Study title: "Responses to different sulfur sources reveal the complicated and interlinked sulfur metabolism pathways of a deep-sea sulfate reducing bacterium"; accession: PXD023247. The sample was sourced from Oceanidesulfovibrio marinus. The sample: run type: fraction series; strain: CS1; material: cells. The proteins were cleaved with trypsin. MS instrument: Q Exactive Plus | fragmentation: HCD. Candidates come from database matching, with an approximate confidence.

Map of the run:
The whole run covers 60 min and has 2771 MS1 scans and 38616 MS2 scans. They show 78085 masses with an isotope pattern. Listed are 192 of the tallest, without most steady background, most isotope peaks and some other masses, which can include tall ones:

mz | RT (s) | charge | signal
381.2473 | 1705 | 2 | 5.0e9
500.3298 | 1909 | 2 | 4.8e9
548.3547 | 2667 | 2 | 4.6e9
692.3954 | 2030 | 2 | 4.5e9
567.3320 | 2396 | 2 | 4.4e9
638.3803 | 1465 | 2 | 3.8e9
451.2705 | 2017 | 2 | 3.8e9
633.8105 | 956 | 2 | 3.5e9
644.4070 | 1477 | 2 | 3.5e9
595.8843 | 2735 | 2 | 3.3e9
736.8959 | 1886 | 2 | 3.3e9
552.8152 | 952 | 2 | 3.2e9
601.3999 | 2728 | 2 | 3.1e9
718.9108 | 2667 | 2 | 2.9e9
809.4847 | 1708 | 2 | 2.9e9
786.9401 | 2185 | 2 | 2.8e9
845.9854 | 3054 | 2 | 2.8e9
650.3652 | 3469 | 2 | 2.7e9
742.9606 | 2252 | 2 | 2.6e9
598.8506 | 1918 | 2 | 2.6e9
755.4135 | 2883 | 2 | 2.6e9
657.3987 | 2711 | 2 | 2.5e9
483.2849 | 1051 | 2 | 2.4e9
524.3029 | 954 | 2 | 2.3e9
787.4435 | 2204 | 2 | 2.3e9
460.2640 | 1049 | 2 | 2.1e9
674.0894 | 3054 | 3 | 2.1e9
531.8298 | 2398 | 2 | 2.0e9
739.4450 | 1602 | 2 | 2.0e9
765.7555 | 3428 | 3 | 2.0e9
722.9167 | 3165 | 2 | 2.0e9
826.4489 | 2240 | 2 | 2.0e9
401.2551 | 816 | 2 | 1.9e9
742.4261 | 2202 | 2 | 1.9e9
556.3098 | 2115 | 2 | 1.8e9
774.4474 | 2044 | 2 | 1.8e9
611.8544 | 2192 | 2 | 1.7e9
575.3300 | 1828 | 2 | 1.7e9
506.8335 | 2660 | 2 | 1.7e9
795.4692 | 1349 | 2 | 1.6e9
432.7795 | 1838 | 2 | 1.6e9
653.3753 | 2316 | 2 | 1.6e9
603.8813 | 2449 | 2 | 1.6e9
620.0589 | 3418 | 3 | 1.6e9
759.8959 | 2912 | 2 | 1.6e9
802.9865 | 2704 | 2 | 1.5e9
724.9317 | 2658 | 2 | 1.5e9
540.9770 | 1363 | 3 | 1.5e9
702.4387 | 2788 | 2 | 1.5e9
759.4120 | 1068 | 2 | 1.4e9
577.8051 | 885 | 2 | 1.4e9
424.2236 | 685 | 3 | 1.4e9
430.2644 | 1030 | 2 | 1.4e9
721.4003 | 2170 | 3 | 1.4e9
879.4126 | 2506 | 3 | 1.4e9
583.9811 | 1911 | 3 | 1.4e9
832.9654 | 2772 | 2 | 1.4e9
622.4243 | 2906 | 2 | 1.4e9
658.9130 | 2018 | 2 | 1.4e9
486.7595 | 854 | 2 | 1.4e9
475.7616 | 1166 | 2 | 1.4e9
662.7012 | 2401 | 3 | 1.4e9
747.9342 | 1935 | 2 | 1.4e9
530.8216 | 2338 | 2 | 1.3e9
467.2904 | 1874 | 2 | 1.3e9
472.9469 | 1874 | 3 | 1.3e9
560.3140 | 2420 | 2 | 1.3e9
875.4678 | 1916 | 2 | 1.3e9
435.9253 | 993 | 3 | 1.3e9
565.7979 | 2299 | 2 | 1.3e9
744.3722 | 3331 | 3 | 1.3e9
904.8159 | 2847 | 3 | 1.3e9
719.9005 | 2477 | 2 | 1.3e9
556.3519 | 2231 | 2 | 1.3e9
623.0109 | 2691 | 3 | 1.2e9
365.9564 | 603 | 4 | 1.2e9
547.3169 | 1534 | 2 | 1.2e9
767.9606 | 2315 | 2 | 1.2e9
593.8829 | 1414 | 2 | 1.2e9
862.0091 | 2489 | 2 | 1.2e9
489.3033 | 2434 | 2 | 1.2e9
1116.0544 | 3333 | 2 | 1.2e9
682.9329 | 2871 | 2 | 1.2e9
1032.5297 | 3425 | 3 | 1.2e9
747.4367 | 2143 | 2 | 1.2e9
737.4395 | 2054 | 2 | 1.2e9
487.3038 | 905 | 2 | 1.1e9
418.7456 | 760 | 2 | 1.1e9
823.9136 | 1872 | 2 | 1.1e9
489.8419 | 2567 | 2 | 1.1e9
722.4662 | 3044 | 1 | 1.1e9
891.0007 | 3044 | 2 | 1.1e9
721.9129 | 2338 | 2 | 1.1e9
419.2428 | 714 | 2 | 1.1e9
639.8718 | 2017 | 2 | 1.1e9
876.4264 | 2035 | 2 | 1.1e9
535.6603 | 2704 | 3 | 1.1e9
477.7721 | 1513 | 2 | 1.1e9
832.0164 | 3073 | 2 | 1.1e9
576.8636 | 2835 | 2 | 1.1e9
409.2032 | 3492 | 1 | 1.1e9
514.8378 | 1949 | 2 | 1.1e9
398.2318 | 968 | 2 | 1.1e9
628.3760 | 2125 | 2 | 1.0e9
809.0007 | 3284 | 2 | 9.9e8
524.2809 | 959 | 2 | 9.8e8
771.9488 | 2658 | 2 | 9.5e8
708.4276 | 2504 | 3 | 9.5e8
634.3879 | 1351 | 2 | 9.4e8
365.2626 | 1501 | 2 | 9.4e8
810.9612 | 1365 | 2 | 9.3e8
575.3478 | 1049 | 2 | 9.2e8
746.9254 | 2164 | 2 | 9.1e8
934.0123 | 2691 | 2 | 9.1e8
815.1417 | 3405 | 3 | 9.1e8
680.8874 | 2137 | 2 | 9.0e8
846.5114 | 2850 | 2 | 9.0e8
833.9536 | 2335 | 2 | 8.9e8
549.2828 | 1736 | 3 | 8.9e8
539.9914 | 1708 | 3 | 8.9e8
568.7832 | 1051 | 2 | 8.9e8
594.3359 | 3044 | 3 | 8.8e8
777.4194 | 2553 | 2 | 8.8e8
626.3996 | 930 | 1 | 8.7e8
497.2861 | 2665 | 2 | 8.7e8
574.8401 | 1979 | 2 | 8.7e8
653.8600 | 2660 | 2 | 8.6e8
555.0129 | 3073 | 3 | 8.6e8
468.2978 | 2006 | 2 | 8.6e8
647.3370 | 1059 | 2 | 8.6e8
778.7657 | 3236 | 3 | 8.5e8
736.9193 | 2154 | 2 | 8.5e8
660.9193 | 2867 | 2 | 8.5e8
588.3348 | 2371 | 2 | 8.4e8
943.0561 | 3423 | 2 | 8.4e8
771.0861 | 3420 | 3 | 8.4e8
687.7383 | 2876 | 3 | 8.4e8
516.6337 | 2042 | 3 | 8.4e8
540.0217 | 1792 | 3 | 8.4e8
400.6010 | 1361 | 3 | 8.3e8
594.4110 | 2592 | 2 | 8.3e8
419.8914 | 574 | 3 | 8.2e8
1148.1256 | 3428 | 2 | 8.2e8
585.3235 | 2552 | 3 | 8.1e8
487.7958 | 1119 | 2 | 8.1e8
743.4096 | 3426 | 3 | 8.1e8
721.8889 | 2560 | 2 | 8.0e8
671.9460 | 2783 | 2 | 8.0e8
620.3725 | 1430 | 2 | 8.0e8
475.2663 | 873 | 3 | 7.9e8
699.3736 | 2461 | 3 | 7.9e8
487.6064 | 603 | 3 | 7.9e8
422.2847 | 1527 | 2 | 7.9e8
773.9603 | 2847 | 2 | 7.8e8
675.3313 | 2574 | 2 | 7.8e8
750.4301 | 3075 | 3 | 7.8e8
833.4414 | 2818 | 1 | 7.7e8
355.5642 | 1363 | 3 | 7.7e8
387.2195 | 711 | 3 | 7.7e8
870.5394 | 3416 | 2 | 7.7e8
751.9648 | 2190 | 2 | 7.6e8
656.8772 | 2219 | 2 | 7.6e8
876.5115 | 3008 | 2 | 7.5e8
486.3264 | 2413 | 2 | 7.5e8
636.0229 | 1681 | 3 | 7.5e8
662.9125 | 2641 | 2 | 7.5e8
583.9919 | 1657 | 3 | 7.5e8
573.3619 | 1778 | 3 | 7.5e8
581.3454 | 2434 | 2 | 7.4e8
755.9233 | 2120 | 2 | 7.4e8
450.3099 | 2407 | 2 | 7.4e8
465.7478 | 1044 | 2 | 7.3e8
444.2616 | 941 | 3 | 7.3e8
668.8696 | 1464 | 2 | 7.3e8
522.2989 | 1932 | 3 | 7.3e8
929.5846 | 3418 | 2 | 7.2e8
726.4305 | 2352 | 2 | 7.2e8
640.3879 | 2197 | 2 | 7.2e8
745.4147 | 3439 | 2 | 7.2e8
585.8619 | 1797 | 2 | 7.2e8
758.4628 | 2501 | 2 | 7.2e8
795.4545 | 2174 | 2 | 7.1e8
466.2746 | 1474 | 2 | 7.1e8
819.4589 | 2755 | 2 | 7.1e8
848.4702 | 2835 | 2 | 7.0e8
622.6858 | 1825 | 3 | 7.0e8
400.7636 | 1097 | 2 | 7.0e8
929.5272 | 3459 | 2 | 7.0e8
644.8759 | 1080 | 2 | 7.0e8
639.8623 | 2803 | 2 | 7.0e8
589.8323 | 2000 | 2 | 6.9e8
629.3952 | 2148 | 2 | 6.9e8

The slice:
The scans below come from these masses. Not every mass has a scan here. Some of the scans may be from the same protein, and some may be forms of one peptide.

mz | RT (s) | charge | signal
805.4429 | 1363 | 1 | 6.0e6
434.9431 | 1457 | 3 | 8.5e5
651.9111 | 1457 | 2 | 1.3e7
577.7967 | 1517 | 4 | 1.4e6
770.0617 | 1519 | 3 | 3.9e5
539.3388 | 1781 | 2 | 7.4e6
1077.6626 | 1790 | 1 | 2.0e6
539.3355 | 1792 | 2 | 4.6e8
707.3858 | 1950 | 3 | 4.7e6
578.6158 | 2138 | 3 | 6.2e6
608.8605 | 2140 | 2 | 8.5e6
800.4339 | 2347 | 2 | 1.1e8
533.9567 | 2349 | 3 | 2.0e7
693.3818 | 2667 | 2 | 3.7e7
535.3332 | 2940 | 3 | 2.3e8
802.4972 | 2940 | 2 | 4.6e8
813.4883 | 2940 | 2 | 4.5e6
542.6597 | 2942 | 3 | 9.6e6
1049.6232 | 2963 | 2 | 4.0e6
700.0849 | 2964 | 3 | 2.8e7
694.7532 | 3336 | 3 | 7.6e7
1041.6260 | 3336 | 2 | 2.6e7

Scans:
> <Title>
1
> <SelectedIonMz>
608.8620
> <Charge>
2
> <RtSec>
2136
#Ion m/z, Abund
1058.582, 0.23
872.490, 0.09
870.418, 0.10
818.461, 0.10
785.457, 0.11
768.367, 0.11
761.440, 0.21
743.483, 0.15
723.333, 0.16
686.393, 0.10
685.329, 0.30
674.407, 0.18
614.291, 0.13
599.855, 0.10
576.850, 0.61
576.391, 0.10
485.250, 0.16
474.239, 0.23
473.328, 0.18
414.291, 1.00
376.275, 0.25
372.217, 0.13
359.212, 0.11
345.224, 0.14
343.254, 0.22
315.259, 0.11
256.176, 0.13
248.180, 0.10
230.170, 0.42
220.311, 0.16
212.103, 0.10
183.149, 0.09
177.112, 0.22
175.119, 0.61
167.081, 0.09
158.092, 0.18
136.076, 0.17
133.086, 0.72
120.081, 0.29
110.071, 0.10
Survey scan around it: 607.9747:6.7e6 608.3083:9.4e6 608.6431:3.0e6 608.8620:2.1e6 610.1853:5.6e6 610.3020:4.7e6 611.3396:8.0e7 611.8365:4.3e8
Leading candidate: [+229.1629]-EDVLVSIGR (0.99)
Peak annotations:
y1+	175.119
whole tag	230.170
b2+	474.239
y1-NH3+	158.092
y7+	743.483
y3+	345.224
b1+	359.212
b5+	785.457
b4+	686.393
precursor-H2O++	599.855
b6+	872.490

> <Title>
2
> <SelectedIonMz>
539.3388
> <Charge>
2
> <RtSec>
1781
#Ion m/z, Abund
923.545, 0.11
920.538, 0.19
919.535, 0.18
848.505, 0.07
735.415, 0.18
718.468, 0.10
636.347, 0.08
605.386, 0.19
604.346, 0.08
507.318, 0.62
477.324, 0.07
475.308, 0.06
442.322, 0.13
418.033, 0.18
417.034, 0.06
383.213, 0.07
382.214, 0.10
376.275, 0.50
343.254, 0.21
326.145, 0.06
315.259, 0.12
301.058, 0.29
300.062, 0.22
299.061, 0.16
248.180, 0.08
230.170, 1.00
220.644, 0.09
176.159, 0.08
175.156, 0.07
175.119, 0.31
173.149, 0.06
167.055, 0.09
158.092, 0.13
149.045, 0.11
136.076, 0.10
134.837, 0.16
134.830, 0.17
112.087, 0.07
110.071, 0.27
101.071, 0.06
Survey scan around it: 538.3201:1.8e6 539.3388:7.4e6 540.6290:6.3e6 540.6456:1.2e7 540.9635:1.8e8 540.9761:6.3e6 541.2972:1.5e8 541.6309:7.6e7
Leading candidate: [+229.1629]-IVYIQGR (0.90)
Peak annotations:
whole tag	230.170
y1+	175.119
b1+	343.254
b3+	605.386
y6+	735.415
y1-NH3+	158.092
b2+	442.322
a1+	315.259
b4+	718.468
imm. Y	136.076
y5+	636.347
imm. R-NH3	112.087
imm. Q	101.071

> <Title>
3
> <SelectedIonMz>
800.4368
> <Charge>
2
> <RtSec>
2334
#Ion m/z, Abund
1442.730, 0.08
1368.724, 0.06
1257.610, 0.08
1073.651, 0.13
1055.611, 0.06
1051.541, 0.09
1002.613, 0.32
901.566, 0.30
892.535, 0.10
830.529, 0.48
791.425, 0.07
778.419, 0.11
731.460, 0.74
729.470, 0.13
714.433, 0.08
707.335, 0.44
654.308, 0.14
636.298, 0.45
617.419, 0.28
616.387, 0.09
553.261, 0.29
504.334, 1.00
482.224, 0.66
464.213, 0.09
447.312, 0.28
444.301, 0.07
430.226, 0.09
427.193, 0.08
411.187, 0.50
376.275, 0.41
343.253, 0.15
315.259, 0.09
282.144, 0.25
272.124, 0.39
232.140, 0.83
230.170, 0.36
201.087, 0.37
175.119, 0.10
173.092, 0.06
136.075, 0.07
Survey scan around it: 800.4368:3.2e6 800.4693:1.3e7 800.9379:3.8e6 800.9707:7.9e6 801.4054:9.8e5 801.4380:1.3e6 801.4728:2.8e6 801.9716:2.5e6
Leading candidate: [+229.1629]-LTTALYYTPN[+0.9840]GR (0.99)
Peak annotations:
y2+	232.140
whole tag	230.170
b1+	343.253
b5+	729.470
y1+	175.119
b6+	892.535
a1+	315.259
b4+	616.387
y11+	1257.610
y4-NH3+	427.193
precursor-H2O++	791.425
imm. Y	136.075
b2+	444.301
b10+	1368.724

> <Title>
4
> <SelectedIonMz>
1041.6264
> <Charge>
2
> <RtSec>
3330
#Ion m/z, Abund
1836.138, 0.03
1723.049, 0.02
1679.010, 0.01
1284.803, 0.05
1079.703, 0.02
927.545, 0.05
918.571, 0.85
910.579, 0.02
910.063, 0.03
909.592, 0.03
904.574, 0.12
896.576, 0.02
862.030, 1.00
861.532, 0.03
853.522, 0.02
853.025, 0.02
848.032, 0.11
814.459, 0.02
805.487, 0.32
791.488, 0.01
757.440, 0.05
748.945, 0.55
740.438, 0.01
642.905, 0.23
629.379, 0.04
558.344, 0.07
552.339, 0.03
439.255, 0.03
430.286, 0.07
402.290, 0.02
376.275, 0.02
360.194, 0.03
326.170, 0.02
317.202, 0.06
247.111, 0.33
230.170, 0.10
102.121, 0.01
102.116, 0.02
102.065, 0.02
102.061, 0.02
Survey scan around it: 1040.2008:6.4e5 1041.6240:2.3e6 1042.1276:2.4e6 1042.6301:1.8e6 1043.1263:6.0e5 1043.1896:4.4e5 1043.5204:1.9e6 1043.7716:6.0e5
Leading candidate: [+229.1629]-SIQAQGIK[+229.1629]PDLLIPM (0.99)
Peak annotations:
b12++	862.030
b13++	918.571
b10++	748.945
y2+	247.111
b11++	805.487
b8++	642.905
whole tag	230.170
b3+	558.344
b2+	430.286
b1+	317.202
b5+	757.440
b8+	1284.803
b7+	927.545
b4+	629.379
y3+	360.194
PDLL internal	439.255
b13-NH3++	910.063
b13+	1836.138
PDLLI internal	552.339
b6+	814.459
a2+	402.290
b12+	1723.049
b12-NH3++	853.522
PDL internal	326.170
b12-H2O++	853.025
b10-NH3++	740.438

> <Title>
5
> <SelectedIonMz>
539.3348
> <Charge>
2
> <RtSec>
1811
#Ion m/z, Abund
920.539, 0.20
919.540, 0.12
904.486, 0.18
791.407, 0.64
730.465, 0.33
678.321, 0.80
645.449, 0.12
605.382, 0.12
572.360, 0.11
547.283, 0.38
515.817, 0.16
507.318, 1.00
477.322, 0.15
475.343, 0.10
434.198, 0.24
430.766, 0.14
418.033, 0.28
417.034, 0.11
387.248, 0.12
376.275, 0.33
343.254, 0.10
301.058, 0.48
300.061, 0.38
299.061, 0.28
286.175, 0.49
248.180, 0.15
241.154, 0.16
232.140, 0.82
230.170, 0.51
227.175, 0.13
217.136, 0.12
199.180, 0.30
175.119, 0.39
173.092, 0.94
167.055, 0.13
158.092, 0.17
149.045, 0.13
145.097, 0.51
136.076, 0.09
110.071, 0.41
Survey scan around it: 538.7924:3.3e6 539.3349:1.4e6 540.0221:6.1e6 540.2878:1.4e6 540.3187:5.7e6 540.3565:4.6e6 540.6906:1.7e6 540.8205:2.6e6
Same precursor as scan 2. The peaks in common include that scan's b1+, b3+ and y1+.
Leading candidate: [+229.1629]-IVYIQGR (0.90)
Peak annotations:
y2+	232.140
whole tag	230.170
y1+	175.119
y1-NH3+	158.092
b3+	605.382
b1+	343.254
imm. Y	136.076

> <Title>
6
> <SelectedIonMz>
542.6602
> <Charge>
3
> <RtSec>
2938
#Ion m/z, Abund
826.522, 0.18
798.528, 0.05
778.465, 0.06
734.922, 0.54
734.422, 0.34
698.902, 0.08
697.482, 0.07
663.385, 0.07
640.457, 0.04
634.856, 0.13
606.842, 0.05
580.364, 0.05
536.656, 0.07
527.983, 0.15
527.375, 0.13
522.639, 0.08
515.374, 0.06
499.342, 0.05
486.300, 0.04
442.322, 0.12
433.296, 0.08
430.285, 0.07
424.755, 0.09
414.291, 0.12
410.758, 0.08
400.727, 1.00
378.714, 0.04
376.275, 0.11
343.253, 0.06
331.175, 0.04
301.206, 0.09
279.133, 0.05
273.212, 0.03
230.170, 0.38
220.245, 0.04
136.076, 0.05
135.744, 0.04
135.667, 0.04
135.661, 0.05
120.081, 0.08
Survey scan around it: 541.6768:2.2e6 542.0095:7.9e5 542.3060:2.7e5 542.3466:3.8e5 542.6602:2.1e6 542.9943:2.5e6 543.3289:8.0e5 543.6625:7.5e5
Leading candidate: [+229.1629]-ALLIGEPTFGK[+229.1629] with a sodium ion in place of a proton (+21.982 Da) (unlocalised) (0.90)
Peak annotations:
whole tag	230.170
b3+	527.375
b2+	414.291
y1+	376.275
b1+	301.206
y2+	433.296
imm. F	120.081
y10++	663.385
precursor-H2O+++	536.656
b5+	697.482
y5+	778.465
y9++	606.842
y3+	580.364
b4+	640.457
a1+	273.212

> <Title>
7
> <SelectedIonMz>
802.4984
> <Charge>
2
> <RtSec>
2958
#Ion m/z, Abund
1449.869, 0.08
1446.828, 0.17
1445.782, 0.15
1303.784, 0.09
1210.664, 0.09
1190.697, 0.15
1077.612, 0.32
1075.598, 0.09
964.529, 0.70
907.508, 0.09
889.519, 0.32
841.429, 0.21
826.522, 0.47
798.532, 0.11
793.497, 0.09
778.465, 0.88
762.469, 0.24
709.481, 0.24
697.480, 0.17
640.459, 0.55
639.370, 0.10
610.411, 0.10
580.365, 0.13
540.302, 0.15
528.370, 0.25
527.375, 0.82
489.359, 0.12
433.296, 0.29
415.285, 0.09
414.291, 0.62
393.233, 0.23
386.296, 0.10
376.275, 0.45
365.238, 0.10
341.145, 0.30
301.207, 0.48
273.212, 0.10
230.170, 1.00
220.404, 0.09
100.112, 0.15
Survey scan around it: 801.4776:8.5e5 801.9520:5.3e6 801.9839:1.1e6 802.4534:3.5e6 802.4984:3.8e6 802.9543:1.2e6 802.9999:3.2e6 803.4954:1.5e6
Compared with scan 6, the neutral mass is about 21.98 Da lighter. Shared peaks include that scan's b2+, b3+, b4+, b5+, y1+, y2+, y3+ and y5+.
Leading candidate: [+229.1629]-ALLIGEPTFGK[+229.1629] (0.99)
Peak annotations:
whole tag	230.170
y5+	778.465
b3+	527.375
y7+	964.529
b2+	414.291
b4+	640.459
b1+	301.207
b6+	826.522
y1+	376.275
y8+	1077.612
y2+	433.296
b5+	697.480
y9+	1190.697
y3+	580.365
a6+	798.532
a2+	386.296
a1+	273.212
y2-H2O+	415.285
y10+	1303.784
y6+	907.508

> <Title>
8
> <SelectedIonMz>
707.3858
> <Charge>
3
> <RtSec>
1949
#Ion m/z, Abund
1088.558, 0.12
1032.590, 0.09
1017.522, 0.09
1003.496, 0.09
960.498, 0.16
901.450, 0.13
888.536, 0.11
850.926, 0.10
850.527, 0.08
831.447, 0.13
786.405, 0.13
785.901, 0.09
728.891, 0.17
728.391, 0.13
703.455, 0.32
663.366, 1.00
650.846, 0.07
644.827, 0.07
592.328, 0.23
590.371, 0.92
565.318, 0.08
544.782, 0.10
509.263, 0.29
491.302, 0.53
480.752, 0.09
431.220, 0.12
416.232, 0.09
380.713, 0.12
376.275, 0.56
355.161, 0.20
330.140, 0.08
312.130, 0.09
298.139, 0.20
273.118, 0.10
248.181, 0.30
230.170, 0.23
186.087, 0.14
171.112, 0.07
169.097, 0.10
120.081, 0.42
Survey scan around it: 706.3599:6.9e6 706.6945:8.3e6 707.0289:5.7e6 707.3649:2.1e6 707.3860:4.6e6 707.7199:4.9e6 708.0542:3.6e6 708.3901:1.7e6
Leading candidate: [+229.1629]-AGSFAPAEGAGSGQIVDK[+229.1629] (0.99)
Peak annotations:
b5+	663.366
y3+	590.371
y1+	376.275
y2+	491.302
imm. F	120.081
y4+	703.455
b4+	592.328
whole tag	230.170
PAEG internal	355.161
PAE internal	298.139
b8+	960.498
GQ internal	186.087
b10+	1088.558
y6+	888.536
SGQ internal	273.118
AP internal	169.097
b9+	1017.522
y8+	1032.590
GSGQ internal	330.140

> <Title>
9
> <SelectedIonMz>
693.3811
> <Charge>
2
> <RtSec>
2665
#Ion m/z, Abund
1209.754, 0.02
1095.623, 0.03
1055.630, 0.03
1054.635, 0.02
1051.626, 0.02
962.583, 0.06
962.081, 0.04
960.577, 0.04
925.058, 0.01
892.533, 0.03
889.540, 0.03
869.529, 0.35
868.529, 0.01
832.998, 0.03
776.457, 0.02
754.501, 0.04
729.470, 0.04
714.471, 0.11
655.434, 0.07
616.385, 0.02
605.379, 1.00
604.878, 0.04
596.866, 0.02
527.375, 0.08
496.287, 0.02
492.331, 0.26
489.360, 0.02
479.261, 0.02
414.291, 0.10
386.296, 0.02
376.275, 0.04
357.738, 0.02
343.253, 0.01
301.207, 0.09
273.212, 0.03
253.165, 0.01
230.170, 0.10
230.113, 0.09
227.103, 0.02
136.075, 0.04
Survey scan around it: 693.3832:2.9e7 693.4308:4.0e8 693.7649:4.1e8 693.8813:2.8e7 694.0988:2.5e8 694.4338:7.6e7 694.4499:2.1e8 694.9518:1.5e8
Compared with scan 3, this peptide measures about 214.11 Da lighter. The peaks in common include scan 3's b1+, b4+, b5+ and b6+.
Leading candidate: [+229.1629]-LTTALYYTPN (0.75)
Peak annotations:
whole tag	230.170
y2+	230.113
b5+	729.470
imm. Y	136.075
b6+	892.533
b4+	616.385
b1+	343.253

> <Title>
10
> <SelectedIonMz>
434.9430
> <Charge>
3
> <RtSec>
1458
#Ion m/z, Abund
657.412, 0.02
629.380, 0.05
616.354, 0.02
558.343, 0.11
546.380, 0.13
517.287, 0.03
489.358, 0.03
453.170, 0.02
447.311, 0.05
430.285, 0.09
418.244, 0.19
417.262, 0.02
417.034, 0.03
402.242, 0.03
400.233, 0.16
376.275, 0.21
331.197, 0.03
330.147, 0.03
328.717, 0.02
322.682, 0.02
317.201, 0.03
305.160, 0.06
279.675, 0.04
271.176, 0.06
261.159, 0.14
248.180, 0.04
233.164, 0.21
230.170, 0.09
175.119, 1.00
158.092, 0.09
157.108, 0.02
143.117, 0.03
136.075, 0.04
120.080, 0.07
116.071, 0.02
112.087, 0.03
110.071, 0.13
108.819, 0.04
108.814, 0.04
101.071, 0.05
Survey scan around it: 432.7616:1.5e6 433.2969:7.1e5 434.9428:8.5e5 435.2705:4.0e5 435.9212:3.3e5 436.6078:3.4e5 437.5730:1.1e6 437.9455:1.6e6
Against scan 4, this peptide measures about 779.43 Da lighter. Recurring here: scan 4's b1+, b2+, b3+ and b4+.
Leading candidate: [+229.1629]-SIQAQGIK[+229.1629] (0.99)
Peak annotations:
y1+	376.275
y3+	546.380
b3+	558.343
whole tag	230.170
b2+	430.285
b4+	629.380
imm. Q	101.071
y2+	489.358
b1+	317.201
y4-NH3+	657.412

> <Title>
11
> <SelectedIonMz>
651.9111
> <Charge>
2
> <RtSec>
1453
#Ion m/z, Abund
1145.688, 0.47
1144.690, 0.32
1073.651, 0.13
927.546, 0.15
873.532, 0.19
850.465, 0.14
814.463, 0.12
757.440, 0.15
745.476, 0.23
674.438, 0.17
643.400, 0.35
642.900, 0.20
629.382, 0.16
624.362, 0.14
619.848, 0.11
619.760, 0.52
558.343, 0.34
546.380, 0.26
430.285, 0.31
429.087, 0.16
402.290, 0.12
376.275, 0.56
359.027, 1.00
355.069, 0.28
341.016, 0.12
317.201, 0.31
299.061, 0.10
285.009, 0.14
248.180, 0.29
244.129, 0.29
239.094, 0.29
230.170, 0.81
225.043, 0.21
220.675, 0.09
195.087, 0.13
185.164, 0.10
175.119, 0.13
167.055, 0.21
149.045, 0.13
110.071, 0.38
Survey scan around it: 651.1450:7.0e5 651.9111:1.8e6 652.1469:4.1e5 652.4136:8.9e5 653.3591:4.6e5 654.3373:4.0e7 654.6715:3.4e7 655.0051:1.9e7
Same neutral mass as scan 10, at another charge and at about the same time. The peaks in common include scan 10's b1+, b2+, b3+, b4+, y1+ and y3+.
Leading candidate: [+229.1629]-SIQAQGIK[+229.1629] (0.99)
Peak annotations:
whole tag	230.170
y1+	376.275
precursor-NH3++	643.400
b3+	558.343
b2+	430.285
b1+	317.201
y3+	546.380
y5+	745.476
precursor-H2O++	642.900
y6+	873.532
y4+	674.438
b4+	629.382
b7+	927.546
b5+	757.440
b6+	814.463
a2+	402.290

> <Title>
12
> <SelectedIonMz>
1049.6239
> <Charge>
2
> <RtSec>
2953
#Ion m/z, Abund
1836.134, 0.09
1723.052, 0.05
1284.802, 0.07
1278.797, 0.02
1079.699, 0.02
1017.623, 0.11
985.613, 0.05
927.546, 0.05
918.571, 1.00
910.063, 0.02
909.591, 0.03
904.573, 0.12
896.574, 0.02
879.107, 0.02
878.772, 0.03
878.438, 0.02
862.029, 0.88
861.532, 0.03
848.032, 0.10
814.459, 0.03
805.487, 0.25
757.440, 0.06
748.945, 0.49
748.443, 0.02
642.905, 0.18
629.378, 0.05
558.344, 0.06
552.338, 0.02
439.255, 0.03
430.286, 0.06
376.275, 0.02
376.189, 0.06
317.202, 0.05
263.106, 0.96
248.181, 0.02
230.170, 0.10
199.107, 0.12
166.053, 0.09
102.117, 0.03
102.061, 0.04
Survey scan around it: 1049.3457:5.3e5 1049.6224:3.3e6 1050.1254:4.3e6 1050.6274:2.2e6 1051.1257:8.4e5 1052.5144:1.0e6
Against scan 4, the neutral mass is about 15.99 Da heavier. Recurring here: scan 4's b8+, b8++, b10++, b11++, b12+, b12++, b13+ and b13++. Shifted by that mass: that scan's y2+ to 263.106, y3+ to 376.189.
Leading candidate: [+229.1629]-SIQAQGIK[+229.1629]PDLLIPM[+15.9949] (0.99)
Peak annotations:
b13++	918.571
y2+	263.106
b12++	862.029
b10++	748.945
b11++	805.487
b8++	642.905
y2-CH4SO+	199.107
precursor-CH4SO++	1017.623
whole tag	230.170
y1+	166.053
b13+	1836.134
b8+	1284.802
y3+	376.189
b2+	430.286
b5+	757.440
b3+	558.344
b1+	317.202
b12+	1723.052
b7+	927.546
b4+	629.378
b6+	814.459
PDLL internal	439.255
PDLLI internal	552.338
b13-NH3++	910.063

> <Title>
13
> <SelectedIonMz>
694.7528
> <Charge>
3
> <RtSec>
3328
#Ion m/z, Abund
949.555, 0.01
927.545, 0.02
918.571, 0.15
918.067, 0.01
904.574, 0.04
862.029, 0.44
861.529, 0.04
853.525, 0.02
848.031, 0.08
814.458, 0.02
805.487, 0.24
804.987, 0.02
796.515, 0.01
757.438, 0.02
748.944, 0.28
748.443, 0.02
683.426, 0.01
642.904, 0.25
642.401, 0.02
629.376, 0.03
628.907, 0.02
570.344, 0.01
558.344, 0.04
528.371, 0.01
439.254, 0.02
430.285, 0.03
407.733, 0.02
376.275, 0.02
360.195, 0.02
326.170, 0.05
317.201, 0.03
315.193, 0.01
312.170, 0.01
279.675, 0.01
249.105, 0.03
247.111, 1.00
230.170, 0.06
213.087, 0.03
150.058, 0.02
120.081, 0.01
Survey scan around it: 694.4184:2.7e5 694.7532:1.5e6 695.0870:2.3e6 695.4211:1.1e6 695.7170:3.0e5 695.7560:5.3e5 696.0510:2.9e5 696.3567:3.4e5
The same neutral mass as scan 4, at another charge and at about the same time. The peaks in common include scan 4's b7+, b8++, b10++, b11++, b12++, b13++, y2+ and y3+.
Leading candidate: [+229.1629]-SIQAQGIK[+229.1629]PDLLIPM (0.99)
Peak annotations:
y2+	247.111
b12++	862.029
b10++	748.944
b8++	642.904
b11++	805.487
b13++	918.571
whole tag	230.170
PDL internal	326.170
b3+	558.344
b2+	430.285
b4+	629.376
PD internal	213.087
b1+	317.201
b6+	814.458
b5+	757.438
PDLL internal	439.254
y1+	150.058
b7+	927.545
y3+	360.195
K[+229.1629]PD internal	570.344
GIK[+229.1629] internal	528.371
IK[+229.1629]PD internal	683.426

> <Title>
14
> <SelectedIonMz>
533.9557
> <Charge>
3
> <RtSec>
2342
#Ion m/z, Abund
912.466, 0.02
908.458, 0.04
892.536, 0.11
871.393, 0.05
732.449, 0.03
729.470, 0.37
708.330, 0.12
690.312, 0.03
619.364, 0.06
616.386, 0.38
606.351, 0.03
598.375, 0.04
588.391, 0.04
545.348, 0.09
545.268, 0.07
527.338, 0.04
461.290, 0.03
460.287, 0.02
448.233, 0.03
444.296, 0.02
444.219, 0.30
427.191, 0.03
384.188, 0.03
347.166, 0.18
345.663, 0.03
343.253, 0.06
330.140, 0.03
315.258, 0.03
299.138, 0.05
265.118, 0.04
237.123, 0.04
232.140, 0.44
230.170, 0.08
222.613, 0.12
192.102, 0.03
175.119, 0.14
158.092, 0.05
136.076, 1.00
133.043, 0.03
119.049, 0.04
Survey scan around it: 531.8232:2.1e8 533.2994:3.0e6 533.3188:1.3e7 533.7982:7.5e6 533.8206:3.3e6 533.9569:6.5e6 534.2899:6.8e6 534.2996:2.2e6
The same neutral mass as scan 3, at another charge and at about the same time. Shared peaks include that scan's b1+, b4+, b5+, b6+, y1+ and y2+.
Leading candidate: [+229.1629]-LTTALYYTPN[+0.9840]GR (0.99)
Peak annotations:
imm. Y	136.076
y2+	232.140
b4+	616.386
b5+	729.470
y4+	444.219
y3+	347.166
y1+	175.119
y6+	708.330
y4++	222.613
b6+	892.536
b3+	545.348
whole tag	230.170
y5+	545.268
b1+	343.253
y7+	871.393
y1-NH3+	158.092
a4+	588.391
b3-H2O+	527.338
b4-H2O+	598.375
YT-CO internal	237.123
YT internal	265.118
y4-NH3+	427.191
y6-H2O+	690.312
y3-NH3+	330.140
y6-H2O++	345.663
a1+	315.258

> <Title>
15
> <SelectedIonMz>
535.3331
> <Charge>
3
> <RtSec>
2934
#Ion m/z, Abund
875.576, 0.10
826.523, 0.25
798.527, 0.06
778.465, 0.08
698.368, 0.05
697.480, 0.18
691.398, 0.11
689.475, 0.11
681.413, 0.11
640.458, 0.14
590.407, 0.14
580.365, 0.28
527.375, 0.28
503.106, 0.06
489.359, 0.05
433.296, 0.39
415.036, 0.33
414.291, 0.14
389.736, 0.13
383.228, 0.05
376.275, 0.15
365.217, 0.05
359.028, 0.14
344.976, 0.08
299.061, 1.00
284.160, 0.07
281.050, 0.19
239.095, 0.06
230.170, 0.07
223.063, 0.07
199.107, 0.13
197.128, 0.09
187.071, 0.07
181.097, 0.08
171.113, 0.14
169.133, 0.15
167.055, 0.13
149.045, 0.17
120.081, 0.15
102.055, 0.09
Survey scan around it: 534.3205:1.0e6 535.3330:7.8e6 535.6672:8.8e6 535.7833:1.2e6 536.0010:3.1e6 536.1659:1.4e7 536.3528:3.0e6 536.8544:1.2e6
Same neutral mass as scan 7, at another charge and at about the same time. Shared peaks include that scan's b3+, b4+, b5+, b6+, y1+, y2+, y3+ and y5+.
Leading candidate: [+229.1629]-ALLIGEPTFGK[+229.1629] (0.99)
Peak annotations:
y2+	433.296
b3+	527.375
y3+	580.365
b6+	826.523
b5+	697.480
imm. F	120.081
y1+	376.275
b4+	640.458
b2+	414.291
y5++	389.736
y4+	681.413
imm. E	102.055
y5+	778.465
whole tag	230.170
a6+	798.527

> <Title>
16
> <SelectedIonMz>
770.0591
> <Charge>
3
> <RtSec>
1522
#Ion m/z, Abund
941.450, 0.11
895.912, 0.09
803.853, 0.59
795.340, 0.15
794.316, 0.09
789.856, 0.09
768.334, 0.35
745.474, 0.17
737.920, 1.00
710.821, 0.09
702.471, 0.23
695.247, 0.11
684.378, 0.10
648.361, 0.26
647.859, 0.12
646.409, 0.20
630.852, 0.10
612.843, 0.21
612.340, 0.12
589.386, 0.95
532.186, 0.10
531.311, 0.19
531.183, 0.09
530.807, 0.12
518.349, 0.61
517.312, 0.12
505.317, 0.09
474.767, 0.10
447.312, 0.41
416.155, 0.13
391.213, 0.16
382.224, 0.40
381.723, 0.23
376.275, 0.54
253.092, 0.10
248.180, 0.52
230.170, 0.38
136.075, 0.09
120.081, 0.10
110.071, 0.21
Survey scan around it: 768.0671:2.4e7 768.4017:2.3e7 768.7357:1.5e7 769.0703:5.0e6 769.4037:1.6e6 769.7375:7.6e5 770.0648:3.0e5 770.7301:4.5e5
Leading candidate: [+229.1629]-FNEHTSSEMQDAIAAAK[+229.1629] (0.90)
Peak annotations:
y4+	589.386
y3+	518.349
b12++	803.853
y1+	376.275
y2+	447.312
whole tag	230.170
b11++	768.334
y5+	702.471
imm. H	110.071
b12-NH3++	795.340
imm. F	120.081
b14++	895.912
b10++	710.821

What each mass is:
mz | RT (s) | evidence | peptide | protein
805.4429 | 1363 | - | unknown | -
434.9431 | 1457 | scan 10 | [+229.1629]-SIQAQGIK[+229.1629] | S41 family peptidase (A0ABX6NFZ7)
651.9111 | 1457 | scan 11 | [+229.1629]-SIQAQGIK[+229.1629] | S41 family peptidase (A0ABX6NFZ7)
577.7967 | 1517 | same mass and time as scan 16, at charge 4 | [+229.1629]-FNEHTSSEMQDAIAAAK[+229.1629] | S41 family peptidase (A0ABX6NFZ7)
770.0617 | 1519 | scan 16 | [+229.1629]-FNEHTSSEMQDAIAAAK[+229.1629] | S41 family peptidase (A0ABX6NFZ7)
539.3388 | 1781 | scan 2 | [+229.1629]-IVYIQGR | S41 family peptidase (A0ABX6NFZ7)
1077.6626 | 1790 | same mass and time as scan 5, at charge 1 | [+229.1629]-IVYIQGR | S41 family peptidase (A0ABX6NFZ7)
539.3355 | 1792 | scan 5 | [+229.1629]-IVYIQGR | S41 family peptidase (A0ABX6NFZ7)
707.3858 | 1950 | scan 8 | [+229.1629]-AGSFAPAEGAGSGQIVDK[+229.1629] | Electron transfer flavoprotein subunit alpha/FixB family protein (A0A6P1ZL95)
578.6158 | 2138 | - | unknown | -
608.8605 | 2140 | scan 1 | [+229.1629]-EDVLVSIGR | Electron transfer flavoprotein subunit alpha/FixB family protein (A0A6P1ZL95)
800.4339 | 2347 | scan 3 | [+229.1629]-LTTALYYTPN[+0.9840]GR | S41 family peptidase (A0ABX6NFZ7)
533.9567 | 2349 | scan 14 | [+229.1629]-LTTALYYTPN[+0.9840]GR | S41 family peptidase (A0ABX6NFZ7)
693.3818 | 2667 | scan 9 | [+229.1629]-LTTALYYTPN (uncertain) | S41 family peptidase (A0ABX6NFZ7), if the peptide is right
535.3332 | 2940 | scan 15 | [+229.1629]-ALLIGEPTFGK[+229.1629] | S41 family peptidase (A0ABX6NFZ7)
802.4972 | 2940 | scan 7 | [+229.1629]-ALLIGEPTFGK[+229.1629] | S41 family peptidase (A0ABX6NFZ7)
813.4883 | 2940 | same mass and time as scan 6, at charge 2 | [+229.1629]-ALLIGEPTFGK[+229.1629] with a sodium ion in place of a proton (+21.982 Da) (unlocalised) | S41 family peptidase (A0ABX6NFZ7)
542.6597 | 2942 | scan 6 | [+229.1629]-ALLIGEPTFGK[+229.1629] with a sodium ion in place of a proton (+21.982 Da); the site is not settled | S41 family peptidase (A0ABX6NFZ7)
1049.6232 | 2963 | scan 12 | [+229.1629]-SIQAQGIK[+229.1629]PDLLIPM[+15.9949] | S41 family peptidase (A0ABX6NFZ7)
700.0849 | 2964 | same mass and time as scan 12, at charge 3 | [+229.1629]-SIQAQGIK[+229.1629]PDLLIPM[+15.9949] | S41 family peptidase (A0ABX6NFZ7)
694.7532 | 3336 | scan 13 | [+229.1629]-SIQAQGIK[+229.1629]PDLLIPM | S41 family peptidase (A0ABX6NFZ7)
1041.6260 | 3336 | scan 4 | [+229.1629]-SIQAQGIK[+229.1629]PDLLIPM | S41 family peptidase (A0ABX6NFZ7)

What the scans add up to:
- Scans 1 and 8: 2 peptides of Electron transfer flavoprotein subunit alpha/FixB family protein (DQK91_07990, A0A6P1ZL95). These scans cover residues 157-174 and 203-211 of its 321 residues.
- Scans 2, 3, 4, 5, 6, 7, 10, 11, 12, 13, 14, 15 and 16: 6 peptides of S41 family peptidase (E8L03_06145, A0ABX6NFZ7). These scans cover residues 198-214, 250-256, 302-312 and 329-355 of its 419 residues. Scan 9 may belong here too.